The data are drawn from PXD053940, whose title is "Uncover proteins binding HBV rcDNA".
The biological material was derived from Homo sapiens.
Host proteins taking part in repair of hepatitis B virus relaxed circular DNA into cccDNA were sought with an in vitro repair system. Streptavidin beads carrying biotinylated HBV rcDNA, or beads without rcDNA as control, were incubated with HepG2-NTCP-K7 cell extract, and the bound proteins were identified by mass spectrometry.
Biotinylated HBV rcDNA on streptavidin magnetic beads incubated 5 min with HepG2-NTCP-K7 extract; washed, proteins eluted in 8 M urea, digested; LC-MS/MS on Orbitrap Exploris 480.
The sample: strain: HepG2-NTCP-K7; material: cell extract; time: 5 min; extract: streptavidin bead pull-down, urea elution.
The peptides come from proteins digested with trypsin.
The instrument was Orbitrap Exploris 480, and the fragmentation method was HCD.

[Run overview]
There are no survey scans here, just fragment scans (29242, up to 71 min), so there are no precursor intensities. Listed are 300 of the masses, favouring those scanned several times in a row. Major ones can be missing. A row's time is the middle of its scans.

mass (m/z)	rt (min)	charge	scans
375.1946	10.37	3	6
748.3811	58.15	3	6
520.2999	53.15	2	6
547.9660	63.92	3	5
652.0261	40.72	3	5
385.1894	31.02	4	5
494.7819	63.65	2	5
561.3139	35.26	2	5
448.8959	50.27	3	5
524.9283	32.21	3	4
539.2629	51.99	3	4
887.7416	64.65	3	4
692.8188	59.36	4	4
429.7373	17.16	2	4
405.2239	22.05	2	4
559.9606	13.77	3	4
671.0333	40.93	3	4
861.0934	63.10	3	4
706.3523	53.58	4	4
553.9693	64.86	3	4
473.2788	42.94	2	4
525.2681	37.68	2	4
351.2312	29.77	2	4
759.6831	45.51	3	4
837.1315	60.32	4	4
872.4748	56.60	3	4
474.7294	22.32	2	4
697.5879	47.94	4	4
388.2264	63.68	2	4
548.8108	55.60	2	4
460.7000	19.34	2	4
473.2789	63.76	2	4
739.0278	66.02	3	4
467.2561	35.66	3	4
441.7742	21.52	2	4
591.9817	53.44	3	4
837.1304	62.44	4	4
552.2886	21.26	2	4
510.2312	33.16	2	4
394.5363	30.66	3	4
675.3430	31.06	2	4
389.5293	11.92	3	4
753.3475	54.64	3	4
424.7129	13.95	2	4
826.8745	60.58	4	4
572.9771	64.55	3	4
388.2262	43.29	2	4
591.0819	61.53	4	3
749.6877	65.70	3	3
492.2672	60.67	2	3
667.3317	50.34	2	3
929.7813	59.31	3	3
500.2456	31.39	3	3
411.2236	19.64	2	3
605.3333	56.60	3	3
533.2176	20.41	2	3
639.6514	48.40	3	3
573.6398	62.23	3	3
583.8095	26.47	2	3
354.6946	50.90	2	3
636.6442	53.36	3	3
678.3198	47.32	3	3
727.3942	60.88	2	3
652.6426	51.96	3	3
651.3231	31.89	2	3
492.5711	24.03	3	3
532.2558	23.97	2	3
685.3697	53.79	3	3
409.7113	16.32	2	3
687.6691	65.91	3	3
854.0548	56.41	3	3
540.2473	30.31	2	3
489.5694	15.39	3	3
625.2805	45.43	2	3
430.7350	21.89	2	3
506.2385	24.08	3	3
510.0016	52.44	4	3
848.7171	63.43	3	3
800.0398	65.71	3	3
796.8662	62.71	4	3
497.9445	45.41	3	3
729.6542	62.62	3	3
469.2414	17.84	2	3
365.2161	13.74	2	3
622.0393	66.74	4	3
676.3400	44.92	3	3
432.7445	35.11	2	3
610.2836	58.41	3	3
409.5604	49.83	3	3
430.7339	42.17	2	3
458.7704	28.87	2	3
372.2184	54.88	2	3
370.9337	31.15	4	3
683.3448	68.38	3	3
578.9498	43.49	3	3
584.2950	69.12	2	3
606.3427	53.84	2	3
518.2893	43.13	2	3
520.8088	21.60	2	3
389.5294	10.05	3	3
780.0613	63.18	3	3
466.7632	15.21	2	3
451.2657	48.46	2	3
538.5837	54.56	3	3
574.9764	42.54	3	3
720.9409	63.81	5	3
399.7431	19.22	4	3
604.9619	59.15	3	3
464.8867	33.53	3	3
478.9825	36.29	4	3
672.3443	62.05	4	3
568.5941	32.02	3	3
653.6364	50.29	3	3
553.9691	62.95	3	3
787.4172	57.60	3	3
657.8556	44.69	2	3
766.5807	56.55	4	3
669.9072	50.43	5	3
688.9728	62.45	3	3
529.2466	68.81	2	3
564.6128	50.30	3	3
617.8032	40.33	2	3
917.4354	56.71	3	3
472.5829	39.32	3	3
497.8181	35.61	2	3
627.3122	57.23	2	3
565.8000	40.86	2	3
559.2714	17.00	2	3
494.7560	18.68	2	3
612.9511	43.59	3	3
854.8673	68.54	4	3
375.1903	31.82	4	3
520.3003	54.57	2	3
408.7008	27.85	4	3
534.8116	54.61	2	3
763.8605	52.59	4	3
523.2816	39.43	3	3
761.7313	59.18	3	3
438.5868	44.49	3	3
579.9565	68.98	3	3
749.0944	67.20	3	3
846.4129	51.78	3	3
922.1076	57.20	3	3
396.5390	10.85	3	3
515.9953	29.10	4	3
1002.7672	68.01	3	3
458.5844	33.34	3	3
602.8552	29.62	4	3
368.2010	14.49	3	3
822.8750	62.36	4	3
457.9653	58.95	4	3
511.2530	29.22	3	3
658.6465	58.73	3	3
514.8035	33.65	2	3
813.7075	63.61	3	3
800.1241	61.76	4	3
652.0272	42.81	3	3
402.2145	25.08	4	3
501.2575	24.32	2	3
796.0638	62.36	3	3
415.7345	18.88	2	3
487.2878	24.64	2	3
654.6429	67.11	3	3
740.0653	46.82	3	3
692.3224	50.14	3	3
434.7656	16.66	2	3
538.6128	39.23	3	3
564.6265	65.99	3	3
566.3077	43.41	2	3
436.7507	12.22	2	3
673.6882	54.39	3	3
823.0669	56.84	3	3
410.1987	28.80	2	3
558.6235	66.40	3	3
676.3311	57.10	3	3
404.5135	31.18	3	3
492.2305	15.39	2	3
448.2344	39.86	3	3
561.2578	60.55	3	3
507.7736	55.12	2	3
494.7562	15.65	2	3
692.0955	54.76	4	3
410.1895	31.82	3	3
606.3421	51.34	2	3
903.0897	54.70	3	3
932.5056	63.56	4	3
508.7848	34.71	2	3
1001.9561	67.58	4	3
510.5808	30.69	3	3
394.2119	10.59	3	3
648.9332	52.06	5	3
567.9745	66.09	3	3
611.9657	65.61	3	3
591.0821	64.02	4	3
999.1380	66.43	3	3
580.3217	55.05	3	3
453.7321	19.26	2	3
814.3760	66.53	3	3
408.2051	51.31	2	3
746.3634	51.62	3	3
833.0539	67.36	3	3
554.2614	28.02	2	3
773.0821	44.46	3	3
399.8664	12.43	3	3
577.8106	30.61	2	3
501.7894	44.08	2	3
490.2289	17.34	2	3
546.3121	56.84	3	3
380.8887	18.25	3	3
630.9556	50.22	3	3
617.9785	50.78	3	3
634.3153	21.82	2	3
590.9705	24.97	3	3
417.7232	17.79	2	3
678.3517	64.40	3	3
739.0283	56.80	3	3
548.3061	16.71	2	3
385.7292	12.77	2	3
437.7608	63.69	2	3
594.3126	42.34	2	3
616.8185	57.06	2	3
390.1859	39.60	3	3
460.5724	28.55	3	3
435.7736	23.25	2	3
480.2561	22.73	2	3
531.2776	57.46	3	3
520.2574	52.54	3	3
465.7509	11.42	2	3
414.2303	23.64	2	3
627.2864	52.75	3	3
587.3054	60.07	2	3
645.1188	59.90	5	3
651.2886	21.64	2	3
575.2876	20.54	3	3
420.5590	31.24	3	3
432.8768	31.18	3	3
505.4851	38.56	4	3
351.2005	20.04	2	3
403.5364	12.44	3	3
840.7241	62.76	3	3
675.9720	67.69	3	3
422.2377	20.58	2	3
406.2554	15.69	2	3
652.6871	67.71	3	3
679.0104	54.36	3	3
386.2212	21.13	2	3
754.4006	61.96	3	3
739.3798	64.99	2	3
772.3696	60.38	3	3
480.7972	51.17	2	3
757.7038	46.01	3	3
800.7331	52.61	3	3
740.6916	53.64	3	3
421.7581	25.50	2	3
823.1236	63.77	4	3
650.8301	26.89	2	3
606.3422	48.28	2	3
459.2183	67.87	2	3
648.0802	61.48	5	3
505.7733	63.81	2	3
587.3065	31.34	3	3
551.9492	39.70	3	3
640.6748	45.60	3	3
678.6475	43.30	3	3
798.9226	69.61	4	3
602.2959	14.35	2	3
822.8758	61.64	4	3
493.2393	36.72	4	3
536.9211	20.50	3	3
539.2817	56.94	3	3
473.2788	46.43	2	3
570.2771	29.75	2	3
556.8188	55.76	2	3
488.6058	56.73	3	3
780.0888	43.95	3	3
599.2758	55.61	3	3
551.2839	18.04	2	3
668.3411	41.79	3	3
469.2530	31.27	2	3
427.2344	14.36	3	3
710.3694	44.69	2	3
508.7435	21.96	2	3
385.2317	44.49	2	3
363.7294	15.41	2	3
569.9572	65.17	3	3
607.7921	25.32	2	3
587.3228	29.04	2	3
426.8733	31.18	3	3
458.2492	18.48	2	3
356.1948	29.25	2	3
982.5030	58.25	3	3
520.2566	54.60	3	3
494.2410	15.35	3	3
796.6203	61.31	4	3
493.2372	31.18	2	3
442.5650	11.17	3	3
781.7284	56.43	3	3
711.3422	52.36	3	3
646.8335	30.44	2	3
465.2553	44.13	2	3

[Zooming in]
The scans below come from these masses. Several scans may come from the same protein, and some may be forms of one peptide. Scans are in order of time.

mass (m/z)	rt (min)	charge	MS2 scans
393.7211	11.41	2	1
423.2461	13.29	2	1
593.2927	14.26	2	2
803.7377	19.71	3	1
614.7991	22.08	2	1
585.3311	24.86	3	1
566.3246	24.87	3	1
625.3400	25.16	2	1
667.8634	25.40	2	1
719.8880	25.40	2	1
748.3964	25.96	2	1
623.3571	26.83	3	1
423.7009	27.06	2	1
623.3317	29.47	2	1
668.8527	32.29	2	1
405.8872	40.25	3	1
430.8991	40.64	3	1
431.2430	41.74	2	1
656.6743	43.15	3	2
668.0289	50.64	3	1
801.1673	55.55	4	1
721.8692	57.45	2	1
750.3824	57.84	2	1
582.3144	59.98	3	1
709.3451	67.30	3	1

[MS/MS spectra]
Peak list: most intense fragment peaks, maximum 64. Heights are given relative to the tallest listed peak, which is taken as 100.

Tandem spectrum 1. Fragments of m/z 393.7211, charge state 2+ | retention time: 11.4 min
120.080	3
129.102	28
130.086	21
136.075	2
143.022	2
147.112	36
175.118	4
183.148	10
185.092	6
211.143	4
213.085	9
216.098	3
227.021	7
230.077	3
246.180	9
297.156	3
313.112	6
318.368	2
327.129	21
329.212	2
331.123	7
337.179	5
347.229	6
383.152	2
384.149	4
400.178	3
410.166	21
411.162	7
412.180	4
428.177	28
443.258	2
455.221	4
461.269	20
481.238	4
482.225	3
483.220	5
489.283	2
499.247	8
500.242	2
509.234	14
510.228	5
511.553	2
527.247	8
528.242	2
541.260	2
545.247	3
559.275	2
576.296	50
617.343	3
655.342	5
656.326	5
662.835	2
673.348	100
Best match: LPDNTVK
Confidence in the match: firm
Competing matches: nothing close
Peak annotations:
120.080	3	?
129.102	28	y1-H2O
130.086	21	y1-NH3
136.075	2	?
143.022	2	?
147.112	36	y1
175.118	4	?
183.148	10	a2
185.092	6	internal-PD-CO
211.143	4	b2
213.085	9	internal-PD
216.098	3	internal-NT
227.021	7	?
230.077	3	internal-DN
246.180	9	y2
297.156	3	?
313.112	6	internal-DNT-H2O
318.368	2	?
327.129	21	internal-PDN
329.212	2	?
331.123	7	internal-DNT
337.179	5	y6^2+
347.229	6	y3
383.152	2	?
384.149	4	?
400.178	3	?
410.166	21	?
411.162	7	?
412.180	4	?
428.177	28	internal-PDNT
443.258	2	y4-H2O
455.221	4	?
461.269	20	y4
481.238	4	?
482.225	3	?
483.220	5	?
489.283	2	?
499.247	8	?
500.242	2	?
509.234	14	?
510.228	5	?
511.553	2	?
527.247	8	internal-PDNTV
528.242	2	?
541.260	2	b5
545.247	3	?
559.275	2	y5-NH3
576.296	50	y5
617.343	3	?
655.342	5	y6-H2O
656.326	5	y6-NH3
662.835	2	?
673.348	100	y6

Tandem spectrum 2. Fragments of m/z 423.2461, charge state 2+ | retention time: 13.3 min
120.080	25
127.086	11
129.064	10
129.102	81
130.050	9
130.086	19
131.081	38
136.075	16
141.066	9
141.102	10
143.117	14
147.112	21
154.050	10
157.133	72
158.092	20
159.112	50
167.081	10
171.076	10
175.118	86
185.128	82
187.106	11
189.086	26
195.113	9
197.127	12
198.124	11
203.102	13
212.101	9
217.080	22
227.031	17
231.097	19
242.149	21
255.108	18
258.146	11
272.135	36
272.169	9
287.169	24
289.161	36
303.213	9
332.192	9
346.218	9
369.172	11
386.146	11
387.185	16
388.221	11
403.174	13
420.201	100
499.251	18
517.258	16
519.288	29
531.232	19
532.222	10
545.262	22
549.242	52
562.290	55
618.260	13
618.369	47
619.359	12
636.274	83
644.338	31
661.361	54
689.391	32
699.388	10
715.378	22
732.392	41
Best match: IAVSEK[Carbamyl]R
Confidence in the match: good
Competing matches: nothing close
Peak annotations:
120.080	25	?
127.086	11	?
129.064	10	?
129.102	81	?
130.050	9	?
130.086	19	?
131.081	38	?
136.075	16	?
141.066	9	?
141.102	10	?
143.117	14	?
147.112	21	?
154.050	10	?
157.133	72	a2
158.092	20	y1-NH3
159.112	50	?
167.081	10	?
171.076	10	?
175.118	86	y1
185.128	82	b2
187.106	11	?
189.086	26	?
195.113	9	?
197.127	12	?
198.124	11	?
203.102	13	?
212.101	9	?
217.080	22	?
227.031	17	?
231.097	19	?
242.149	21	?
255.108	18	?
258.146	11	internal-AVS
272.135	36	?
272.169	9	?
287.169	24	?
289.161	36	?
303.213	9	?
332.192	9	?
346.218	9	y2
369.172	11	?
386.146	11	?
387.185	16	internal-AVSE
388.221	11	?
403.174	13	?
420.201	100	?
499.251	18	?
517.258	16	?
519.288	29	?
531.232	19	?
532.222	10	?
545.262	22	y4-NH3
549.242	52	?
562.290	55	y4
618.260	13	?
618.369	47	?
619.359	12	?
636.274	83	?
644.338	31	y5-NH3
661.361	54	y5
689.391	32	?
699.388	10	?
715.378	22	?
732.392	41	y6

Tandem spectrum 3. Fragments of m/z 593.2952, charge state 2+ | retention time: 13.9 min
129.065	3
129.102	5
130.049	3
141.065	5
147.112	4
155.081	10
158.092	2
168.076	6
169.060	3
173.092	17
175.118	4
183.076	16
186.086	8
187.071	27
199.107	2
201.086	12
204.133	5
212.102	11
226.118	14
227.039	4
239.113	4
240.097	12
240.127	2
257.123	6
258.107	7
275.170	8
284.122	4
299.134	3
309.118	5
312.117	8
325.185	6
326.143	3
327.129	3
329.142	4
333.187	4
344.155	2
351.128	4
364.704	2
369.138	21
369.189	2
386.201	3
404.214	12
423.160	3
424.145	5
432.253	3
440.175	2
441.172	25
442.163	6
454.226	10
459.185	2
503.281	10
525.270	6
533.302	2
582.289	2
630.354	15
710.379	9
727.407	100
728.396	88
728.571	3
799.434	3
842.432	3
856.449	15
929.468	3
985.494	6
Best match: QGASDPPTVASR
Confidence in the match: firm
Competing matches: nothing close
Peak annotations:
129.065	3	?
129.102	5	?
130.049	3	?
141.065	5	?
147.112	4	?
155.081	10	?
158.092	2	a2
168.076	6	b2-H2O
169.060	3	b2-NH3
173.092	17	?
175.118	4	y1
183.076	16	?
186.086	8	b2
187.071	27	?
199.107	2	?
201.086	12	?
204.133	5	?
212.102	11	?
226.118	14	?
227.039	4	?
239.113	4	b3-H2O
240.097	12	b3-NH3
240.127	2	?
257.123	6	b3
258.107	7	?
275.170	8	?
284.122	4	?
299.134	3	?
309.118	5	?
312.117	8	?
325.185	6	?
326.143	3	b4-H2O
327.129	3	b4-NH3
329.142	4	?
333.187	4	y3
344.155	2	b4
351.128	4	?
364.704	2	?
369.138	21	?
369.189	2	?
386.201	3	?
404.214	12	?
423.160	3	?
424.145	5	?
432.253	3	y4
440.175	2	?
441.172	25	b5-H2O
442.163	6	?
454.226	10	?
459.185	2	b5
503.281	10	?
525.270	6	?
533.302	2	y5
582.289	2	?
630.354	15	y6
710.379	9	y7-NH3
727.407	100	y7
728.396	88	?
728.571	3	?
799.434	3	?
842.432	3	y8
856.449	15	?
929.468	3	y9
985.494	6	?

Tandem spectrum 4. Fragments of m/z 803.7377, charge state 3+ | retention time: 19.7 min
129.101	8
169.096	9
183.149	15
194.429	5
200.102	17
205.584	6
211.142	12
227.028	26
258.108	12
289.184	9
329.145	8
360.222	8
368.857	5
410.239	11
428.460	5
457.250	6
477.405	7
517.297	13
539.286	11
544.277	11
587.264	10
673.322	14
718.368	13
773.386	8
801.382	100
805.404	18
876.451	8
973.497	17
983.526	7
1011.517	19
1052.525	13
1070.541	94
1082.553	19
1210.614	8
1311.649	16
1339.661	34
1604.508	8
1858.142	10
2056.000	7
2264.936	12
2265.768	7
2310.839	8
Best match: [Carbamidomethyl]-RATASEQPLAQEPPASGGSPATTK
Confidence in the match: tentative
Competing matches: nothing close
Peak annotations:
129.101	8	y1-H2O
169.096	9	internal-PA
183.149	15	internal-PL-CO
194.429	5	?
200.102	17	internal-AQ
205.584	6	?
211.142	12	internal-PL
227.028	26	?
258.108	12	internal-EQ
289.184	9	?
329.145	8	internal-AQE
360.222	8	?
368.857	5	?
410.239	11	internal-QPLA
428.460	5	?
457.250	6	b4
477.405	7	?
517.297	13	y5
539.286	11	?
544.277	11	b5
587.264	10	?
673.322	14	b6
718.368	13	y8
773.386	8	a7
801.382	100	b7
805.404	18	y9
876.451	8	y10
973.497	17	y11
983.526	7	a9
1011.517	19	b9
1052.525	13	y12-H2O
1070.541	94	y12
1082.553	19	b10
1210.614	8	b11
1311.649	16	?
1339.661	34	b12
1604.508	8	?
1858.142	10	?
2056.000	7	?
2264.936	12	?
2265.768	7	?
2310.839	8	?

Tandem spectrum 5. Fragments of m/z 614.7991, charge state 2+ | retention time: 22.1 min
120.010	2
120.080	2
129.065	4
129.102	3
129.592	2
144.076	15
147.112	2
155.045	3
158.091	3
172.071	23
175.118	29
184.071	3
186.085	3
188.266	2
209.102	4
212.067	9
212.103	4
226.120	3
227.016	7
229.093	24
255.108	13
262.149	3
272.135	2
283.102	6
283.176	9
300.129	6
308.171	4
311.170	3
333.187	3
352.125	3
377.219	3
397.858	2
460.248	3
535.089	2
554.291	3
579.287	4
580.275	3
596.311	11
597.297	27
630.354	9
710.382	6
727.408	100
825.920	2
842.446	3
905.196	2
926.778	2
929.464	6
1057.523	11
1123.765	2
Against scan 3, the neutral mass is about 43.01 Da heavier. Recurring here: scan 3's y1, y3, y6, y7 and y9. Moved by the same mass: that scan's b2 to 229.09, b3 to 300.13.
Best match: [Carbamyl]-QGASDPPTVASR
Confidence in the match: good
Competing matches: nothing close
Peak annotations:
120.010	2	?
120.080	2	?
129.065	4	internal-GA
129.102	3	?
129.592	2	?
144.076	15	a1
147.112	2	?
155.045	3	?
158.091	3	y1-NH3
172.071	23	b1
175.118	29	y1
184.071	3	?
186.085	3	?
188.266	2	?
209.102	4	?
212.067	9	b2-NH3
212.103	4	?
226.120	3	?
227.016	7	?
229.093	24	b2
255.108	13	?
262.149	3	y2
272.135	2	a3
283.102	6	b3-NH3
283.176	9	?
300.129	6	b3
308.171	4	?
311.170	3	?
333.187	3	y3
352.125	3	?
377.219	3	?
397.858	2	?
460.248	3	?
535.089	2	?
554.291	3	?
579.287	4	?
580.275	3	?
596.311	11	?
597.297	27	?
630.354	9	y6
710.382	6	y7-NH3
727.408	100	y7
825.920	2	?
842.446	3	?
905.196	2	?
926.778	2	?
929.464	6	y9
1057.523	11	y11
1123.765	2	?

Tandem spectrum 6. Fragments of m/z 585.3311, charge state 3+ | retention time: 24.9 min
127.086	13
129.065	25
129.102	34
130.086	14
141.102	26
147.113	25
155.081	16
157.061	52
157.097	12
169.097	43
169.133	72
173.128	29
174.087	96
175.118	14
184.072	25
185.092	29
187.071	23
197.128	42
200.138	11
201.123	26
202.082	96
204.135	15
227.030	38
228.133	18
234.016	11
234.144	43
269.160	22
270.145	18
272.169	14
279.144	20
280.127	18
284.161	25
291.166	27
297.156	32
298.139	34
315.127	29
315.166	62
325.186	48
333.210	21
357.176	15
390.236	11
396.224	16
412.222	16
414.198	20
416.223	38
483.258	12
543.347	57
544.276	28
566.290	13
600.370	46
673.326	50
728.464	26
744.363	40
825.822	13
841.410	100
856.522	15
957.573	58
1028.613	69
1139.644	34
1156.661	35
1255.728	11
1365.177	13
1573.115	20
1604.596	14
Best match: NSLSPVQATQK[Carbamidomethyl]PLVSK
Confidence in the match: fair
Competing matches: nothing close
Peak annotations:
127.086	13	?
129.065	25	?
129.102	34	y1-H2O
130.086	14	y1-NH3
141.102	26	?
147.113	25	y1
155.081	16	?
157.061	52	?
157.097	12	?
169.097	43	?
169.133	72	?
173.128	29	?
174.087	96	a2
175.118	14	?
184.072	25	b2-H2O
185.092	29	?
187.071	23	?
197.128	42	?
200.138	11	?
201.123	26	?
202.082	96	b2
204.135	15	?
227.030	38	?
228.133	18	?
234.016	11	?
234.144	43	y2
269.160	22	?
270.145	18	?
272.169	14	?
279.144	20	?
280.127	18	?
284.161	25	internal-SPV
291.166	27	?
297.156	32	b3-H2O
298.139	34	b3-NH3
315.127	29	?
315.166	62	b3
325.186	48	internal-PVQ
333.210	21	y3
357.176	15	?
390.236	11	?
396.224	16	internal-PVQA
412.222	16	?
414.198	20	?
416.223	38	?
483.258	12	?
543.347	57	y5
544.276	28	?
566.290	13	?
600.370	46	?
673.326	50	?
728.464	26	y6
744.363	40	?
825.822	13	?
841.410	100	?
856.522	15	y7
957.573	58	y8
1028.613	69	y9
1139.644	34	y10-NH3
1156.661	35	y10
1255.728	11	y11
1365.177	13	?
1573.115	20	?
1604.596	14	?

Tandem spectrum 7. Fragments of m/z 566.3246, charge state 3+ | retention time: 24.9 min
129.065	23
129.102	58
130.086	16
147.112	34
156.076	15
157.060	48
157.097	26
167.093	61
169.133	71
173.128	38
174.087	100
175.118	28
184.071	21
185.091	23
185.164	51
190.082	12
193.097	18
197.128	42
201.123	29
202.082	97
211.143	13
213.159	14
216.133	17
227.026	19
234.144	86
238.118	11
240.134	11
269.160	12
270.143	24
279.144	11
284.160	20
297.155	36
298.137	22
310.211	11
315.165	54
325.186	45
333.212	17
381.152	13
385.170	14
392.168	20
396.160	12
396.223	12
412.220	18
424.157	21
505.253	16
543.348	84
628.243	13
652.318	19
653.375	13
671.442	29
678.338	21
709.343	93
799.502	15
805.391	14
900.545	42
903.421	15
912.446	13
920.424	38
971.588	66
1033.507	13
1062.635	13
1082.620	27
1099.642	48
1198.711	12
Best match: NSLSPVQATQKPLVSK
Confidence in the match: firm
Competing matches: nothing close
Peak annotations:
129.065	23	?
129.102	58	y1-H2O
130.086	16	y1-NH3
147.112	34	y1
156.076	15	?
157.060	48	?
157.097	26	internal-SP-CO
167.093	61	?
169.133	71	internal-PV-CO
173.128	38	internal-SL-CO
174.087	100	a2
175.118	28	?
184.071	21	b2-H2O
185.091	23	internal-SP
185.164	51	internal-LV-CO
190.082	12	?
193.097	18	?
197.128	42	internal-PV
201.123	29	internal-SL
202.082	97	b2
211.143	13	internal-PL
213.159	14	internal-LV
216.133	17	y2-H2O
227.026	19	?
234.144	86	y2
238.118	11	?
240.134	11	?
269.160	12	?
270.143	24	?
279.144	11	?
284.160	20	internal-SPV
297.155	36	b3-H2O
298.137	22	b3-NH3
310.211	11	internal-PLV
315.165	54	b3
325.186	45	internal-PVQ
333.212	17	y3
381.152	13	?
385.170	14	b4-NH3
392.168	20	?
396.160	12	?
396.223	12	internal-PVQA
412.220	18	internal-SPVQ
424.157	21	?
505.253	16	?
543.348	84	y5
628.243	13	?
652.318	19	?
653.375	13	?
671.442	29	y6
678.338	21	?
709.343	93	b7-NH3
799.502	15	y7
805.391	14	?
900.545	42	y8
903.421	15	?
912.446	13	?
920.424	38	?
971.588	66	y9
1033.507	13	?
1062.635	13	?
1082.620	27	y10-NH3
1099.642	48	y10
1198.711	12	y11

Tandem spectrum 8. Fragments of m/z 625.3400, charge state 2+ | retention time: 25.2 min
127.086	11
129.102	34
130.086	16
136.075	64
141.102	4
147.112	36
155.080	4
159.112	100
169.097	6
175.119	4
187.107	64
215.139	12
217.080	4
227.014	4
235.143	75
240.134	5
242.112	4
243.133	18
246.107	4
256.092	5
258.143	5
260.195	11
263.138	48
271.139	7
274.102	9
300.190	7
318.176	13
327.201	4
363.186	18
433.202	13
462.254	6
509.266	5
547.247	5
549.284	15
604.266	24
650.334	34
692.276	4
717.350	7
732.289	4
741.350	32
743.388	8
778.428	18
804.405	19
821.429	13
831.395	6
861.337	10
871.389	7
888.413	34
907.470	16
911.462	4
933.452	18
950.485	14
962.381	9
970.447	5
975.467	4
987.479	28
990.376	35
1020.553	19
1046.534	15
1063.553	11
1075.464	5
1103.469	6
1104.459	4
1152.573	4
Best match: SVLEK[Carbamyl]TSVSEK
Confidence in the match: good
Competing matches: nothing close
Peak annotations:
127.086	11	?
129.102	34	y1-H2O
130.086	16	y1-NH3
136.075	64	?
141.102	4	?
147.112	36	y1
155.080	4	?
159.112	100	a2
169.097	6	b2-H2O
175.119	4	?
187.107	64	b2
215.139	12	?
217.080	4	?
227.014	4	?
235.143	75	?
240.134	5	?
242.112	4	?
243.133	18	?
246.107	4	?
256.092	5	?
258.143	5	y2-H2O
260.195	11	?
263.138	48	?
271.139	7	?
274.102	9	?
300.190	7	b3
318.176	13	?
327.201	4	?
363.186	18	y3
433.202	13	?
462.254	6	y4
509.266	5	?
547.247	5	?
549.284	15	y5
604.266	24	?
650.334	34	y6
692.276	4	?
717.350	7	?
732.289	4	?
741.350	32	?
743.388	8	?
778.428	18	?
804.405	19	y7-NH3
821.429	13	y7
831.395	6	?
861.337	10	?
871.389	7	?
888.413	34	?
907.470	16	?
911.462	4	?
933.452	18	y8-NH3
950.485	14	?
962.381	9	?
970.447	5	?
975.467	4	?
987.479	28	?
990.376	35	?
1020.553	19	?
1046.534	15	y9-NH3
1063.553	11	y9
1075.464	5	?
1103.469	6	?
1104.459	4	?
1152.573	4	?

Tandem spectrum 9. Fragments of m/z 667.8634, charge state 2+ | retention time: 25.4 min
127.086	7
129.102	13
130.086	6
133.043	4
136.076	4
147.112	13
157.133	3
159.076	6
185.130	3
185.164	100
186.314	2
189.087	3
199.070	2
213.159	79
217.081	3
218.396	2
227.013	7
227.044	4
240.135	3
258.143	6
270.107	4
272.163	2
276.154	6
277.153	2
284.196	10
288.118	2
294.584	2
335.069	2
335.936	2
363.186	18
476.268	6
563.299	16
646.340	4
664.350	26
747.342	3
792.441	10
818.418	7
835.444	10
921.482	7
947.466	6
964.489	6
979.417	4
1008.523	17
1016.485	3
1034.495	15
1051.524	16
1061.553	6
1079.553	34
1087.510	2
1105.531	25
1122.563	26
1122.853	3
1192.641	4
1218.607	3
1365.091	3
Best match: VLASEK[Carbamyl]TSLSEK
Confidence in the match: good
Competing matches: nothing close
Peak annotations:
127.086	7	?
129.102	13	y1-H2O
130.086	6	y1-NH3
133.043	4	?
136.076	4	?
147.112	13	y1
157.133	3	?
159.076	6	internal-AS
185.130	3	?
185.164	100	a2
186.314	2	?
189.087	3	internal-TS
199.070	2	internal-SE-H2O
213.159	79	b2
217.081	3	internal-SE
218.396	2	?
227.013	7	?
227.044	4	?
240.135	3	?
258.143	6	y2-H2O
270.107	4	internal-ASE-H2O
272.163	2	?
276.154	6	y2
277.153	2	?
284.196	10	b3
288.118	2	internal-ASE
294.584	2	?
335.069	2	?
335.936	2	?
363.186	18	y3
476.268	6	y4
563.299	16	y5
646.340	4	y6-H2O
664.350	26	y6
747.342	3	?
792.441	10	?
818.418	7	y7-NH3
835.444	10	y7
921.482	7	?
947.466	6	y8-NH3
964.489	6	y8
979.417	4	?
1008.523	17	?
1016.485	3	?
1034.495	15	y9-NH3
1051.524	16	y9
1061.553	6	?
1079.553	34	?
1087.510	2	?
1105.531	25	y10-NH3
1122.563	26	y10
1122.853	3	?
1192.641	4	?
1218.607	3	y11-NH3
1365.091	3	?

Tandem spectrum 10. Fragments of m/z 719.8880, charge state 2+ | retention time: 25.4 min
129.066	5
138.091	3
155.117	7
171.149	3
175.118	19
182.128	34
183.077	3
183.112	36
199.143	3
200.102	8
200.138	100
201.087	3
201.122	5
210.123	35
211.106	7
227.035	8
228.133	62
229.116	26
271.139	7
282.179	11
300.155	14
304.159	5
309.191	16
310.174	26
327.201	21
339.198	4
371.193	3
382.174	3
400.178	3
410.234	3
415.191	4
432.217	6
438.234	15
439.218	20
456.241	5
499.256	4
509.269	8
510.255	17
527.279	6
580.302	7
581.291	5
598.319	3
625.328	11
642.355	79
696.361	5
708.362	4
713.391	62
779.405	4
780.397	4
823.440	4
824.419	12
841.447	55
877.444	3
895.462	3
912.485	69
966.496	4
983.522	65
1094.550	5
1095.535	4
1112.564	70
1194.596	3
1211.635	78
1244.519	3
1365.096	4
Best match: QVVEAAQAPIQER
Confidence in the match: firm
Competing matches: nothing close
Peak annotations:
129.066	5	?
138.091	3	?
155.117	7	?
171.149	3	internal-VV-CO
175.118	19	y1
182.128	34	?
183.077	3	internal-EA-H2O
183.112	36	?
199.143	3	internal-VV
200.102	8	internal-AQ
200.138	100	a2
201.087	3	internal-EA
201.122	5	internal-VE-CO
210.123	35	b2-H2O
211.106	7	b2-NH3
227.035	8	?
228.133	62	b2
229.116	26	internal-VE
271.139	7	internal-AAQ
282.179	11	internal-API
300.155	14	internal-VEA
304.159	5	y2
309.191	16	b3-H2O
310.174	26	b3-NH3
327.201	21	b3
339.198	4	internal-PIQ
371.193	3	internal-IQE
382.174	3	?
400.178	3	internal-EAAQ
410.234	3	?
415.191	4	y3-NH3
432.217	6	y3
438.234	15	b4-H2O
439.218	20	b4-NH3
456.241	5	b4
499.256	4	?
509.269	8	b5-H2O
510.255	17	b5-NH3
527.279	6	b5
580.302	7	b6-H2O
581.291	5	b6-NH3
598.319	3	b6
625.328	11	y5-NH3
642.355	79	y5
696.361	5	y6-NH3
708.362	4	b7-H2O
713.391	62	y6
779.405	4	b8-H2O
780.397	4	?
823.440	4	y7-H2O
824.419	12	y7-NH3
841.447	55	y7
877.444	3	b9-NH3
895.462	3	y8-NH3
912.485	69	y8
966.496	4	y9-NH3
983.522	65	y9
1094.550	5	y10-H2O
1095.535	4	y10-NH3
1112.564	70	y10
1194.596	3	y11-NH3
1211.635	78	y11
1244.519	3	?
1365.096	4	?

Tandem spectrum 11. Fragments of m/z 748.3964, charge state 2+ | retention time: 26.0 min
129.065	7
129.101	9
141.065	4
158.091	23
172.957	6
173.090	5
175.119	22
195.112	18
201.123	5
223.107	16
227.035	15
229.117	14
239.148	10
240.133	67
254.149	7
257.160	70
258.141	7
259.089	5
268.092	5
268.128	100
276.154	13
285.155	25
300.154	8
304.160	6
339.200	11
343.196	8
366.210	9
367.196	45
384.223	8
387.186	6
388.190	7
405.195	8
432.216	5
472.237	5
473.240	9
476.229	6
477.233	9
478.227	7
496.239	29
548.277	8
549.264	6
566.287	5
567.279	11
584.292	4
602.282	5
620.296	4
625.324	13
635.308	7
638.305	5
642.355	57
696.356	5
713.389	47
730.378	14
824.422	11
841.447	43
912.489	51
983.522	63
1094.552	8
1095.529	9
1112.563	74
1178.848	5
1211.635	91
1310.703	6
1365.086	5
Best match: unassigned

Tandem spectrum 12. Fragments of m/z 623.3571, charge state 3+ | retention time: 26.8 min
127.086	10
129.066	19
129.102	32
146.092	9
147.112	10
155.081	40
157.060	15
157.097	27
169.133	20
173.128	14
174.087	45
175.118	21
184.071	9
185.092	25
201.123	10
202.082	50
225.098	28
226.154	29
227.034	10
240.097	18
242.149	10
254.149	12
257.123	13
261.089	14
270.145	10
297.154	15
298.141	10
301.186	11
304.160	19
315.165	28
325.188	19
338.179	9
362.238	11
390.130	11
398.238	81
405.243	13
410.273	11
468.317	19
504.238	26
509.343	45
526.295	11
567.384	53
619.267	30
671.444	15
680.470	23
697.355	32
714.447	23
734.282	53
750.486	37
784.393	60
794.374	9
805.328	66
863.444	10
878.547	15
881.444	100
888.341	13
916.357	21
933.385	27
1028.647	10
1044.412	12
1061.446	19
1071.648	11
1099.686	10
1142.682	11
Best match: NSLSPVQATQKPLVSK[Carbamyl]K
Confidence in the match: speculative
Competing matches: NSLSPVQATQK[Carbamyl]PLVSKK (speculative)
The peaks do not settle the modification site.
Peak annotations (top candidate):
127.086	10	?
129.066	19	?
129.102	32	y1-H2O
146.092	9	?
147.112	10	y1
155.081	40	?
157.060	15	?
157.097	27	?
169.133	20	?
173.128	14	?
174.087	45	a2
175.118	21	?
184.071	9	b2-H2O
185.092	25	?
201.123	10	?
202.082	50	b2
225.098	28	?
226.154	29	?
227.034	10	?
240.097	18	?
242.149	10	?
254.149	12	?
257.123	13	?
261.089	14	?
270.145	10	?
297.154	15	b3-H2O
298.141	10	b3-NH3
301.186	11	y2-NH3
304.160	19	?
315.165	28	b3
325.188	19	internal-PVQ
338.179	9	?
362.238	11	?
390.130	11	?
398.238	81	?
405.243	13	y3
410.273	11	?
468.317	19	?
504.238	26	?
509.343	45	?
526.295	11	?
567.384	53	?
619.267	30	?
671.444	15	?
680.470	23	?
697.355	32	?
714.447	23	y6
734.282	53	?
750.486	37	?
784.393	60	?
794.374	9	?
805.328	66	?
863.444	10	?
878.547	15	?
881.444	100	?
888.341	13	?
916.357	21	?
933.385	27	?
1028.647	10	?
1044.412	12	?
1061.446	19	?
1071.648	11	y9
1099.686	10	?
1142.682	11	y10

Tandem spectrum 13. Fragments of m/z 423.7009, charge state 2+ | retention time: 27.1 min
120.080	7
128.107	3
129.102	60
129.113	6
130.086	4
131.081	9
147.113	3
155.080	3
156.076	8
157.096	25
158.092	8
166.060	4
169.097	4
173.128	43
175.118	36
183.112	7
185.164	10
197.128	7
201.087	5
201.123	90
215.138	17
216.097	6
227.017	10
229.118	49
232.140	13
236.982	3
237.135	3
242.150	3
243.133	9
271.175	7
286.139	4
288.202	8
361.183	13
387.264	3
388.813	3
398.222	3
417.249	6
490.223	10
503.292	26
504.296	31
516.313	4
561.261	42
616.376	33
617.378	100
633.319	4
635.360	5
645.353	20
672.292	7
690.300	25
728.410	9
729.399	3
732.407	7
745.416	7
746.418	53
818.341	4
Best match: [Carbamyl]-LEAEEGR
Confidence in the match: good
Competing matches: nothing close
Peak annotations:
120.080	7	?
128.107	3	?
129.102	60	a1
129.113	6	immonium R
130.086	4	?
131.081	9	?
147.113	3	?
155.080	3	?
156.076	8	?
157.096	25	b1
158.092	8	y1-NH3
166.060	4	?
169.097	4	?
173.128	43	?
175.118	36	y1
183.112	7	?
185.164	10	?
197.128	7	?
201.087	5	?
201.123	90	?
215.138	17	?
216.097	6	?
227.017	10	?
229.118	49	?
232.140	13	y2
236.982	3	?
237.135	3	?
242.150	3	?
243.133	9	?
271.175	7	?
286.139	4	b2
288.202	8	?
361.183	13	y3
387.264	3	?
388.813	3	?
398.222	3	?
417.249	6	?
490.223	10	y4
503.292	26	?
504.296	31	?
516.313	4	?
561.261	42	y5
616.376	33	?
617.378	100	?
633.319	4	?
635.360	5	?
645.353	20	?
672.292	7	?
690.300	25	y6
728.410	9	?
729.399	3	?
732.407	7	?
745.416	7	?
746.418	53	?
818.341	4	?

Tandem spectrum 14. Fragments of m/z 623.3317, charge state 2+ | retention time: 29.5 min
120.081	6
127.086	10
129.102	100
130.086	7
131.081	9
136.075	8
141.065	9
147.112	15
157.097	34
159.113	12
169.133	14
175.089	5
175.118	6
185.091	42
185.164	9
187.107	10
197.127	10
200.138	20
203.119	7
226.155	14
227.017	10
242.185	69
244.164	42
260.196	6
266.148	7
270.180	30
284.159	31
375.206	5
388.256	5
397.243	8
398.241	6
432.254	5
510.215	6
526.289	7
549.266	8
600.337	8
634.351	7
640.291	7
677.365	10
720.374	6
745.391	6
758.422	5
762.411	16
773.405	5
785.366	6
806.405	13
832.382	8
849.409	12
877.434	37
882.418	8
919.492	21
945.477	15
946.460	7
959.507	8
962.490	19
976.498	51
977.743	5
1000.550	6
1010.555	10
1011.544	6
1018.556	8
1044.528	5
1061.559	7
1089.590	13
Best match: SPVLEK[Carbamyl]SSMPK
Confidence in the match: good
Competing matches: nothing close
Peak annotations:
120.081	6	?
127.086	10	?
129.102	100	y1-H2O
130.086	7	y1-NH3
131.081	9	?
136.075	8	?
141.065	9	?
147.112	15	y1
157.097	34	a2
159.113	12	?
169.133	14	?
175.089	5	?
175.118	6	?
185.091	42	b2
185.164	9	?
187.107	10	?
197.127	10	?
200.138	20	?
203.119	7	?
226.155	14	y2-H2O
227.017	10	?
242.185	69	?
244.164	42	y2
260.196	6	?
266.148	7	b3-H2O
270.180	30	?
284.159	31	b3
375.206	5	y3
388.256	5	?
397.243	8	b4
398.241	6	?
432.254	5	?
510.215	6	?
526.289	7	b5
549.266	8	y5
600.337	8	?
634.351	7	?
640.291	7	?
677.365	10	?
720.374	6	y6
745.391	6	?
758.422	5	?
762.411	16	?
773.405	5	?
785.366	6	?
806.405	13	?
832.382	8	y7-NH3
849.409	12	y7
877.434	37	?
882.418	8	?
919.492	21	?
945.477	15	y8-NH3
946.460	7	?
959.507	8	?
962.490	19	y8
976.498	51	?
977.743	5	?
1000.550	6	?
1010.555	10	?
1011.544	6	?
1018.556	8	?
1044.528	5	y9-NH3
1061.559	7	y9
1089.590	13	?

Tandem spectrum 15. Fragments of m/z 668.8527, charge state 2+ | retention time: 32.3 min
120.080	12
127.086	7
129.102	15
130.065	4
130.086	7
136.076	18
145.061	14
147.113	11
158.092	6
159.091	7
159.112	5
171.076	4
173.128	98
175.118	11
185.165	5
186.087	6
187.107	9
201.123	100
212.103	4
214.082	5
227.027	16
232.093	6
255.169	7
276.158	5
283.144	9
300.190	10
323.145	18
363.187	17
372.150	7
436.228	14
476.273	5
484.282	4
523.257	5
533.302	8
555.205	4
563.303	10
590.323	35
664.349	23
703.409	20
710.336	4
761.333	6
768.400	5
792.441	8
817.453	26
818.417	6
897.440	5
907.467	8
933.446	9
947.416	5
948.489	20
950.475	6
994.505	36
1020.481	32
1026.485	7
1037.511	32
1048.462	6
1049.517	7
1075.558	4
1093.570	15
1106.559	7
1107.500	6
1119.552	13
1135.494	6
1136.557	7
Best match: SLVSDK[Carbamyl]TSISEK
Confidence in the match: fair
Competing matches: [Carbamyl]-SLVSDKTSISEK (speculative)
The peaks do not settle the modification site.
Peak annotations (top candidate):
120.080	12	?
127.086	7	?
129.102	15	y1-H2O
130.065	4	?
130.086	7	y1-NH3
136.076	18	?
145.061	14	?
147.113	11	y1
158.092	6	?
159.091	7	?
159.112	5	internal-VS-CO
171.076	4	?
173.128	98	a2
175.118	11	?
185.165	5	?
186.087	6	?
187.107	9	internal-VS
201.123	100	b2
212.103	4	?
214.082	5	?
227.027	16	?
232.093	6	?
255.169	7	?
276.158	5	y2
283.144	9	?
300.190	10	b3
323.145	18	?
363.187	17	y3
372.150	7	?
436.228	14	?
476.273	5	y4
484.282	4	?
523.257	5	?
533.302	8	?
555.205	4	?
563.303	10	y5
590.323	35	?
664.349	23	y6
703.409	20	?
710.336	4	?
761.333	6	?
768.400	5	?
792.441	8	?
817.453	26	?
818.417	6	y7-NH3
897.440	5	?
907.467	8	?
933.446	9	y8-NH3
947.416	5	?
948.489	20	?
950.475	6	y8
994.505	36	?
1020.481	32	y9-NH3
1026.485	7	?
1037.511	32	y9
1048.462	6	?
1049.517	7	?
1075.558	4	?
1093.570	15	?
1106.559	7	?
1107.500	6	?
1119.552	13	y10-NH3
1135.494	6	?
1136.557	7	?

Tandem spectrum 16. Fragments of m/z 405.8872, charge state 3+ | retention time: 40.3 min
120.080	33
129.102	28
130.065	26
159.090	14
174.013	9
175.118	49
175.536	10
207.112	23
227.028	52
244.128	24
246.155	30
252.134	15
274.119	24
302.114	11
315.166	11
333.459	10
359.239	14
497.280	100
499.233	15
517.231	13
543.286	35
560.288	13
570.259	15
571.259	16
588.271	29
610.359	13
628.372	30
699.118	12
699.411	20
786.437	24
Best match: KDWSALS[Dehydrated]SLAR
Confidence in the match: tentative
Competing matches: KDWSALSS[Dehydrated]LAR (tentative)
The peaks do not settle the modification site.
Peak annotations (top candidate):
120.080	33	?
129.102	28	?
130.065	26	?
159.090	14	immonium W
174.013	9	?
175.118	49	y1
175.536	10	?
207.112	23	?
227.028	52	?
244.128	24	b2
246.155	30	y2
252.134	15	?
274.119	24	internal-WS
302.114	11	internal-DW
315.166	11	?
333.459	10	?
359.239	14	y3
497.280	100	y5-H2O
499.233	15	b4-H2O
517.231	13	b4
543.286	35	?
560.288	13	?
570.259	15	b5-H2O
571.259	16	?
588.271	29	b5
610.359	13	y6-H2O
628.372	30	y6
699.118	12	?
699.411	20	y7
786.437	24	y8

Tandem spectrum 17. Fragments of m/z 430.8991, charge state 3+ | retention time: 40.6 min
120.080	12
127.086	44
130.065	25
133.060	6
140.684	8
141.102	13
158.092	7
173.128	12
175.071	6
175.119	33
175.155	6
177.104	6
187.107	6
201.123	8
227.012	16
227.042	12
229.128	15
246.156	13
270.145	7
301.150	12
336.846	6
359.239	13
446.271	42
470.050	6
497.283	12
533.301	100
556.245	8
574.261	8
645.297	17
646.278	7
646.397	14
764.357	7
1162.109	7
Best match: [Carbamidomethyl]-KDWSALSSLAR
Confidence in the match: fair
Competing matches: nothing close
Peak annotations:
120.080	12	?
127.086	44	?
130.065	25	?
133.060	6	?
140.684	8	?
141.102	13	?
158.092	7	y1-NH3
173.128	12	internal-LS-CO
175.071	6	internal-SS
175.119	33	y1
175.155	6	?
177.104	6	?
187.107	6	?
201.123	8	internal-LS
227.012	16	?
227.042	12	?
229.128	15	y2-NH3
246.156	13	y2
270.145	7	?
301.150	12	b2
336.846	6	?
359.239	13	y3
446.271	42	y4
470.050	6	?
497.283	12	?
533.301	100	y5
556.245	8	b4-H2O
574.261	8	b4
645.297	17	b5
646.278	7	?
646.397	14	?
764.357	7	?
1162.109	7	?

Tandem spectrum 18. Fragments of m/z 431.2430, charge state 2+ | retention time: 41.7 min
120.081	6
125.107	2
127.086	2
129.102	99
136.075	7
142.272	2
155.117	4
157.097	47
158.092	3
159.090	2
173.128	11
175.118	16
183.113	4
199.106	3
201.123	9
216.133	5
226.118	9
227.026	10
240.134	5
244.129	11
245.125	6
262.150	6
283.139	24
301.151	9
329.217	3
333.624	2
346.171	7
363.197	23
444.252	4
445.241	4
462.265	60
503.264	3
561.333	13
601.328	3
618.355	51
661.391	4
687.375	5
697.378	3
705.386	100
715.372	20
Best match: [Carbamyl]-LSGVVTSR
Confidence in the match: good
Competing matches: nothing close
Peak annotations:
120.081	6	?
125.107	2	?
127.086	2	?
129.102	99	a1
136.075	7	?
142.272	2	?
155.117	4	?
157.097	47	b1
158.092	3	y1-NH3
159.090	2	?
173.128	11	internal-VT-CO
175.118	16	y1
183.113	4	internal-VT-H2O
199.106	3	?
201.123	9	internal-VT
216.133	5	a2
226.118	9	b2-H2O
227.026	10	?
240.134	5	?
244.129	11	b2
245.125	6	y2-NH3
262.150	6	y2
283.139	24	b3-H2O
301.151	9	b3
329.217	3	?
333.624	2	?
346.171	7	y3-NH3
363.197	23	y3
444.252	4	y4-H2O
445.241	4	y4-NH3
462.265	60	y4
503.264	3	?
561.333	13	y5
601.328	3	y6-NH3
618.355	51	y6
661.391	4	?
687.375	5	?
697.378	3	?
705.386	100	y7
715.372	20	?

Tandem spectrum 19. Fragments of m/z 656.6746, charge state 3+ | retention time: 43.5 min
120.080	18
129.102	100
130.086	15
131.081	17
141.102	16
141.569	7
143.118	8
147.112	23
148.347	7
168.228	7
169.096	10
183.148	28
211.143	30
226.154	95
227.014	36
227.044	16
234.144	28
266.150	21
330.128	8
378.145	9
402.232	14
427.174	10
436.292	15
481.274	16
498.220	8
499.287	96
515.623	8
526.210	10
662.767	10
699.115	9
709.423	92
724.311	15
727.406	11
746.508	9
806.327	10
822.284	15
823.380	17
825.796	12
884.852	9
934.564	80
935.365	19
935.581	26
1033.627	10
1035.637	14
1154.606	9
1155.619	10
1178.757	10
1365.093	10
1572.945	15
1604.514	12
Best match: LPS[Phospho]VEEAEVPKPLPPASK
Confidence in the match: good
Competing matches: nothing close
Peak annotations:
120.080	18	?
129.102	100	y1-H2O
130.086	15	y1-NH3
131.081	17	?
141.102	16	internal-PA-CO
141.569	7	?
143.118	8	?
147.112	23	y1
148.347	7	?
168.228	7	?
169.096	10	internal-PA
183.148	28	a2
211.143	30	b2
226.154	95	internal-PK
227.014	36	?
227.044	16	?
234.144	28	y2
266.150	21	internal-PPA
330.128	8	internal-EEA
378.145	9	b3
402.232	14	y4
427.174	10	?
436.292	15	internal-PKPL
481.274	16	y5-H2O
498.220	8	?
499.287	96	y5
515.623	8	?
526.210	10	?
662.767	10	?
699.115	9	?
709.423	92	y7
724.311	15	?
727.406	11	?
746.508	9	?
806.327	10	b7
822.284	15	?
823.380	17	?
825.796	12	?
884.852	9	?
934.564	80	y9
935.365	19	b8
935.581	26	?
1033.627	10	y10
1035.637	14	?
1154.606	9	?
1155.619	10	?
1178.757	10	?
1365.093	10	?
1572.945	15	?
1604.514	12	?

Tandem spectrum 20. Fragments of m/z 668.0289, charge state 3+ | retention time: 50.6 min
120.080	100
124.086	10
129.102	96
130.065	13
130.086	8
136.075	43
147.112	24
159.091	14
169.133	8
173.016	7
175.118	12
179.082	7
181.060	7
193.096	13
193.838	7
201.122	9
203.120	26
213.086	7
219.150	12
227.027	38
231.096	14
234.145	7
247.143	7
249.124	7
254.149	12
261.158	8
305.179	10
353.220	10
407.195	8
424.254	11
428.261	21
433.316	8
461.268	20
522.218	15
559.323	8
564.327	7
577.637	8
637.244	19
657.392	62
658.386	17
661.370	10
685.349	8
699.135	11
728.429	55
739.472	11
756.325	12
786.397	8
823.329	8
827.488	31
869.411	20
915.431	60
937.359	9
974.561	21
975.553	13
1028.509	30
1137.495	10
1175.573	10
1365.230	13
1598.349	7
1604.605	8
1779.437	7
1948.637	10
Best match: SR[Methyl]GLPC[Carbamidomethyl]TELFVAPVGVASK
Confidence in the match: good
Competing matches: nothing close
Peak annotations:
120.080	100	immonium F
124.086	10	?
129.102	96	y1-H2O
130.065	13	?
130.086	8	y1-NH3
136.075	43	?
147.112	24	y1
159.091	14	?
169.133	8	?
173.016	7	?
175.118	12	?
179.082	7	?
181.060	7	?
193.096	13	?
193.838	7	?
201.122	9	?
203.120	26	?
213.086	7	internal-TE-H2O
219.150	12	internal-FV-CO
227.027	38	?
231.096	14	internal-TE
234.145	7	y2
247.143	7	internal-FV
249.124	7	?
254.149	12	internal-PVG
261.158	8	internal-LF
305.179	10	y3
353.220	10	internal-PVGV
407.195	8	?
424.254	11	internal-PVGVA
428.261	21	b4
433.316	8	?
461.268	20	y5
522.218	15	?
559.323	8	?
564.327	7	?
577.637	8	?
637.244	19	?
657.392	62	y7
658.386	17	?
661.370	10	?
685.349	8	b6
699.135	11	?
728.429	55	y8
739.472	11	?
756.325	12	?
786.397	8	b7
823.329	8	?
827.488	31	y9
869.411	20	?
915.431	60	b8
937.359	9	?
974.561	21	y10
975.553	13	?
1028.509	30	b9
1137.495	10	?
1175.573	10	b10
1365.230	13	?
1598.349	7	?
1604.605	8	?
1779.437	7	?
1948.637	10	?

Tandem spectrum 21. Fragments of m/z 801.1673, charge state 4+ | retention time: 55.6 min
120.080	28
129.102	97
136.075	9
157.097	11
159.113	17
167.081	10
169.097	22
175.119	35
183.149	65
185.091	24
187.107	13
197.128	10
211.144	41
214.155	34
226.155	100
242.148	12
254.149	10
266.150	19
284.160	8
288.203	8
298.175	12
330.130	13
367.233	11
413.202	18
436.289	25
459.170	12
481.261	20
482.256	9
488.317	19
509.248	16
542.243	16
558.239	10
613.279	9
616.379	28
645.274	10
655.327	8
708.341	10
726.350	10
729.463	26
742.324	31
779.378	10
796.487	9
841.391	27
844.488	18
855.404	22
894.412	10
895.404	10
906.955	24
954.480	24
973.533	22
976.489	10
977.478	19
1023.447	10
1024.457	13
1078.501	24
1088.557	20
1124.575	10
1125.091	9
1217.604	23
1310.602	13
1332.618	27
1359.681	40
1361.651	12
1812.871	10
Best match: LPSVEEAEVPKPLPPASKDEDEDIQSILR
Confidence in the match: firm
Competing matches: nothing close
Peak annotations:
120.080	28	?
129.102	97	?
136.075	9	?
157.097	11	?
159.113	17	?
167.081	10	?
169.097	22	?
175.119	35	y1
183.149	65	a2
185.091	24	?
187.107	13	?
197.128	10	?
211.144	41	b2
214.155	34	?
226.155	100	?
242.148	12	?
254.149	10	?
266.150	19	internal-PPA
284.160	8	internal-PSV
288.203	8	y2
298.175	12	b3
330.130	13	internal-EEA
367.233	11	?
413.202	18	internal-PSVE
436.289	25	internal-PKPL
459.170	12	internal-EEAE
481.261	20	?
482.256	9	?
488.317	19	y4
509.248	16	?
542.243	16	internal-PSVEE
558.239	10	?
613.279	9	internal-PSVEEA
616.379	28	y5
645.274	10	?
655.327	8	b6
708.341	10	?
726.350	10	?
729.463	26	y6
742.324	31	?
779.378	10	?
796.487	9	?
841.391	27	?
844.488	18	y7
855.404	22	b8
894.412	10	?
895.404	10	?
906.955	24	y16^2+
954.480	24	b9
973.533	22	y8
976.489	10	?
977.478	19	?
1023.447	10	?
1024.457	13	?
1078.501	24	?
1088.557	20	y9
1124.575	10	y20^2+
1125.091	9	?
1217.604	23	y10
1310.602	13	?
1332.618	27	y11
1359.681	40	?
1361.651	12	?
1812.871	10	y16

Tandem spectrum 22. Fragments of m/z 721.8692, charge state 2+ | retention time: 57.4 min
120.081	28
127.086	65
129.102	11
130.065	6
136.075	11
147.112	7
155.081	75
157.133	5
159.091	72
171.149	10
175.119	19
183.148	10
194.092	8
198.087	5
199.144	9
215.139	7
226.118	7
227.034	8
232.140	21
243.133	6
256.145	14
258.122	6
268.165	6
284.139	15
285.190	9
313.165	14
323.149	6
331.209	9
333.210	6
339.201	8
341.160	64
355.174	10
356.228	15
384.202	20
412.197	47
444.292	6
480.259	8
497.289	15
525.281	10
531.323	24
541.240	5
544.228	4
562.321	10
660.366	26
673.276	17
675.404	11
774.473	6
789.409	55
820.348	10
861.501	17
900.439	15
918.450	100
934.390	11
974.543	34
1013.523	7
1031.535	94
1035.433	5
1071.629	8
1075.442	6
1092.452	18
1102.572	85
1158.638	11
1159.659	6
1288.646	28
Best match: GPWALEEESLVGR
Confidence in the match: firm
Competing matches: nothing close
Peak annotations:
120.081	28	?
127.086	65	a2
129.102	11	?
130.065	6	?
136.075	11	?
147.112	7	?
155.081	75	b2
157.133	5	?
159.091	72	immonium W
171.149	10	?
175.119	19	y1
183.148	10	?
194.092	8	?
198.087	5	?
199.144	9	?
215.139	7	internal-LE-CO
226.118	7	?
227.034	8	?
232.140	21	y2
243.133	6	internal-LE
256.145	14	internal-PW-CO
258.122	6	internal-WA
268.165	6	?
284.139	15	internal-PW
285.190	9	?
313.165	14	a3
323.149	6	b3-H2O
331.209	9	y3
333.210	6	?
339.201	8	?
341.160	64	b3
355.174	10	internal-PWA
356.228	15	?
384.202	20	a4
412.197	47	b4
444.292	6	y4
480.259	8	?
497.289	15	a5
525.281	10	b5
531.323	24	y5
541.240	5	?
544.228	4	?
562.321	10	?
660.366	26	y6
673.276	17	?
675.404	11	?
774.473	6	?
789.409	55	y7
820.348	10	?
861.501	17	?
900.439	15	y8-H2O
918.450	100	y8
934.390	11	?
974.543	34	?
1013.523	7	y9-H2O
1031.535	94	y9
1035.433	5	?
1071.629	8	?
1075.442	6	?
1092.452	18	?
1102.572	85	y10
1158.638	11	?
1159.659	6	?
1288.646	28	y11

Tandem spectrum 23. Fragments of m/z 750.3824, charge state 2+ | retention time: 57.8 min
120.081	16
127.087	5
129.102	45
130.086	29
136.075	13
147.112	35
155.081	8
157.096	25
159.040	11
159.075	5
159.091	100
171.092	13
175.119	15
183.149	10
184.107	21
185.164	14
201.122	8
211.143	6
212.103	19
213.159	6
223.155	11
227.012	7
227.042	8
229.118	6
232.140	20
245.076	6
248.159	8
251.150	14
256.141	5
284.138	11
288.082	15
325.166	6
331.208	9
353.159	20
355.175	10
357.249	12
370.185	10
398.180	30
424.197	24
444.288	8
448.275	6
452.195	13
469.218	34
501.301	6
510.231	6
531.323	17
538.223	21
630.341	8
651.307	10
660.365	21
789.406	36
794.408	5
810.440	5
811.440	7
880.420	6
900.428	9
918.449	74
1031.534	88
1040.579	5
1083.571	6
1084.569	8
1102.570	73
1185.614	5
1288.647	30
Best match: [Carbamidomethyl]-GPWALEEESLVGR
Confidence in the match: speculative
Competing matches: nothing close
Peak annotations:
120.081	16	?
127.087	5	?
129.102	45	internal-VG-CO
130.086	29	?
136.075	13	?
147.112	35	?
155.081	8	?
157.096	25	internal-VG
159.040	11	?
159.075	5	?
159.091	100	immonium W
171.092	13	?
175.119	15	y1
183.149	10	?
184.107	21	a2
185.164	14	internal-LV-CO
201.122	8	internal-SL
211.143	6	?
212.103	19	b2
213.159	6	internal-LV
223.155	11	?
227.012	7	?
227.042	8	?
229.118	6	?
232.140	20	y2
245.076	6	?
248.159	8	?
251.150	14	?
256.141	5	?
284.138	11	internal-PW
288.082	15	?
325.166	6	?
331.208	9	y3
353.159	20	?
355.175	10	internal-PWA
357.249	12	?
370.185	10	a3
398.180	30	b3
424.197	24	?
444.288	8	y4
448.275	6	?
452.195	13	?
469.218	34	b4
501.301	6	?
510.231	6	?
531.323	17	y5
538.223	21	?
630.341	8	?
651.307	10	?
660.365	21	y6
789.406	36	y7
794.408	5	?
810.440	5	?
811.440	7	?
880.420	6	?
900.428	9	?
918.449	74	y8
1031.534	88	y9
1040.579	5	?
1083.571	6	?
1084.569	8	y10-H2O
1102.570	73	y10
1185.614	5	?
1288.647	30	y11

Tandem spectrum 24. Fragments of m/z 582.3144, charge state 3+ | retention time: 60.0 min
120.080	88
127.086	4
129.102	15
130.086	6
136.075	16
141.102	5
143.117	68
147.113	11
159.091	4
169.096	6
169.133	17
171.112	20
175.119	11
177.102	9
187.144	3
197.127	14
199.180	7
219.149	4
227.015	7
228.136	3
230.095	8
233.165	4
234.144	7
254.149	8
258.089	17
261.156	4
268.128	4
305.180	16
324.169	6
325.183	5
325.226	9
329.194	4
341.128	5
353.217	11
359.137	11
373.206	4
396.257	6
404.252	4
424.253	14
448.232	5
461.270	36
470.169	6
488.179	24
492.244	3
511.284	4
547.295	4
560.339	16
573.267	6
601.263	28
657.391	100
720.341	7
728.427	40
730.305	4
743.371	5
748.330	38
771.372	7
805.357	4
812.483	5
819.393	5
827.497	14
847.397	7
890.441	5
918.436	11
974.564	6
Relative to scan 20, this peptide measures about 257.14 Da lighter. The peaks in common include that scan's y1, y2, y3, y5, y7, y8, y9 and y10. Moved by the same mass: scan 20's b4 to 171.11 (b2 here), b9 to 771.37 (b7 here), b10 to 918.44 (b8 here).
Best match: GLPC[Carbamidomethyl]TELFVAPVGVASK
Confidence in the match: firm
Competing matches: nothing close
Peak annotations:
120.080	88	immonium F
127.086	4	?
129.102	15	y1-H2O
130.086	6	y1-NH3
136.075	16	?
141.102	5	internal-AP-CO
143.117	68	a2
147.113	11	y1
159.091	4	?
169.096	6	internal-AP
169.133	17	internal-PV-CO
171.112	20	b2
175.119	11	?
177.102	9	?
187.144	3	?
197.127	14	internal-PV
199.180	7	?
219.149	4	?
227.015	7	?
228.136	3	internal-GVA
230.095	8	internal-PC[Carbamidomethyl]-CO
233.165	4	?
234.144	7	y2
254.149	8	internal-PVG
258.089	17	internal-PC[Carbamidomethyl]
261.156	4	?
268.128	4	?
305.180	16	y3
324.169	6	?
325.183	5	?
325.226	9	?
329.194	4	?
341.128	5	internal-PC[Carbamidomethyl]T-H2O
353.217	11	internal-PVGV
359.137	11	internal-PC[Carbamidomethyl]T
373.206	4	?
396.257	6	?
404.252	4	y4
424.253	14	internal-PVGVA
448.232	5	?
461.270	36	y5
470.169	6	?
488.179	24	internal-PC[Carbamidomethyl]TE
492.244	3	?
511.284	4	internal-PVGVAS
547.295	4	?
560.339	16	y6
573.267	6	?
601.263	28	internal-PC[Carbamidomethyl]TEL
657.391	100	y7
720.341	7	?
728.427	40	y8
730.305	4	?
743.371	5	a7
748.330	38	internal-PC[Carbamidomethyl]TELF
771.372	7	b7
805.357	4	?
812.483	5	?
819.393	5	?
827.497	14	y9
847.397	7	?
890.441	5	a8
918.436	11	b8
974.564	6	y10

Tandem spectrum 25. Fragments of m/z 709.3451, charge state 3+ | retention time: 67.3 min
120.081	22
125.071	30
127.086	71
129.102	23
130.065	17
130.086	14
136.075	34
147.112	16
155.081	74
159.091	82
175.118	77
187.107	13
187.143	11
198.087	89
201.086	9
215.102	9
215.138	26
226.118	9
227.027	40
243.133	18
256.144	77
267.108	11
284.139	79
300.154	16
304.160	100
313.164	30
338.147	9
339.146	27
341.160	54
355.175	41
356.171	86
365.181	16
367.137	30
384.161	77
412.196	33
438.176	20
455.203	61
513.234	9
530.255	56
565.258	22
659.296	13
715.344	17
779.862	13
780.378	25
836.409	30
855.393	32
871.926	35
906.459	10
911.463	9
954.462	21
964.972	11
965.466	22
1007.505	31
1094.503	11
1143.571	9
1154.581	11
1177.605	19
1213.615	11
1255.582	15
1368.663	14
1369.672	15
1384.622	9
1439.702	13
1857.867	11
Best match: [Carbamyl]-GPWALEEESLVGREPEER
Confidence in the match: good
Competing matches: nothing close
Peak annotations:
120.081	22	?
125.071	30	?
127.086	71	?
129.102	23	?
130.065	17	?
130.086	14	?
136.075	34	?
147.112	16	?
155.081	74	?
159.091	82	immonium W
175.118	77	y1
187.107	13	?
187.143	11	?
198.087	89	b2
201.086	9	?
215.102	9	?
215.138	26	internal-LE-CO
226.118	9	?
227.027	40	?
243.133	18	internal-LE
256.144	77	internal-PW-CO
267.108	11	?
284.139	79	internal-PW
300.154	16	?
304.160	100	y2
313.164	30	?
338.147	9	?
339.146	27	?
341.160	54	?
355.175	41	internal-PWA
356.171	86	a3
365.181	16	?
367.137	30	?
384.161	77	b3
412.196	33	?
438.176	20	?
455.203	61	b4
513.234	9	y4-NH3
530.255	56	y4
565.258	22	?
659.296	13	y5
715.344	17	y12^2+
779.862	13	y13^2+
780.378	25	?
836.409	30	y14^2+
855.393	32	y7-NH3
871.926	35	y15^2+
906.459	10	?
911.463	9	?
954.462	21	y8-NH3
964.972	11	y16^2+
965.466	22	y16^2+ isotope
1007.505	31	?
1094.503	11	?
1143.571	9	?
1154.581	11	y10-NH3
1177.605	19	?
1213.615	11	?
1255.582	15	?
1368.663	14	?
1369.672	15	?
1384.622	9	?
1439.702	13	?
1857.867	11	?

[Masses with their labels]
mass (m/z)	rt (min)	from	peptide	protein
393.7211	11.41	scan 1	LPDNTVK	LAD1
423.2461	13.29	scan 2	IAVSEK[Carbamyl]R	LAD1
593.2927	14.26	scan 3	QGASDPPTVASR	LAD1
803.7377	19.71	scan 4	[Carbamidomethyl]-RATASEQPLAQEPPASGGSPATTK (uncertain)	LAD1, if the peptide is right
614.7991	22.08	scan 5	[Carbamyl]-QGASDPPTVASR	LAD1
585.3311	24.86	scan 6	NSLSPVQATQK[Carbamidomethyl]PLVSK (uncertain)	LAD1, if the peptide is right
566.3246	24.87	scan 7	NSLSPVQATQKPLVSK	LAD1
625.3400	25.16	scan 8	SVLEK[Carbamyl]TSVSEK	LAD1
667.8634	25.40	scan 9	VLASEK[Carbamyl]TSLSEK	LAD1
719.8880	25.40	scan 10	QVVEAAQAPIQER	LAD1
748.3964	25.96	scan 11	not assigned	-
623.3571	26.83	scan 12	NSLSPVQATQKPLVSK[Carbamyl]K (only a guess)	LAD1, if the peptide is right
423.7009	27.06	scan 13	[Carbamyl]-LEAEEGR	LAD1
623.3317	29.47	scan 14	SPVLEK[Carbamyl]SSMPK	LAD1
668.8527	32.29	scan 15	SLVSDK[Carbamyl]TSISEK (site uncertain)	LAD1
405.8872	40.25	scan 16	KDWSALS[Dehydrated]SLAR (site uncertain)	LAD1
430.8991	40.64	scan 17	[Carbamidomethyl]-KDWSALSSLAR (uncertain)	LAD1, if the peptide is right
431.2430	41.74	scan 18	[Carbamyl]-LSGVVTSR	LAD1
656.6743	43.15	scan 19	LPS[Phospho]VEEAEVPKPLPPASK	LAD1
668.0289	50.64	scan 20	SR[Methyl]GLPC[Carbamidomethyl]TELFVAPVGVASK	LAD1
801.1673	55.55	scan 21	LPSVEEAEVPKPLPPASKDEDEDIQSILR	LAD1
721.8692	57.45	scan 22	GPWALEEESLVGR	LAD1
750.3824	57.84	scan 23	[Carbamidomethyl]-GPWALEEESLVGR (only a guess)	LAD1, if the peptide is right
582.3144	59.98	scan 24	GLPC[Carbamidomethyl]TELFVAPVGVASK	LAD1
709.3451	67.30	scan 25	[Carbamyl]-GPWALEEESLVGREPEER	LAD1

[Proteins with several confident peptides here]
- Scans 1, 2, 3, 5, 7, 8, 9, 10, 13, 14, 15, 16, 18, 19, 20, 21, 22, 24 and 25: 18 peptides of Ladinin-1 (LAD1, O00515). These scans cover residues 6-16, 62-90, 100-135, 152-169, 177-187, 194-224, 231-241, 324-335, 397-403, 423-441 and 467-474 of its 517 residues. Scans 4, 6, 12, 17 and 23 may belong here too.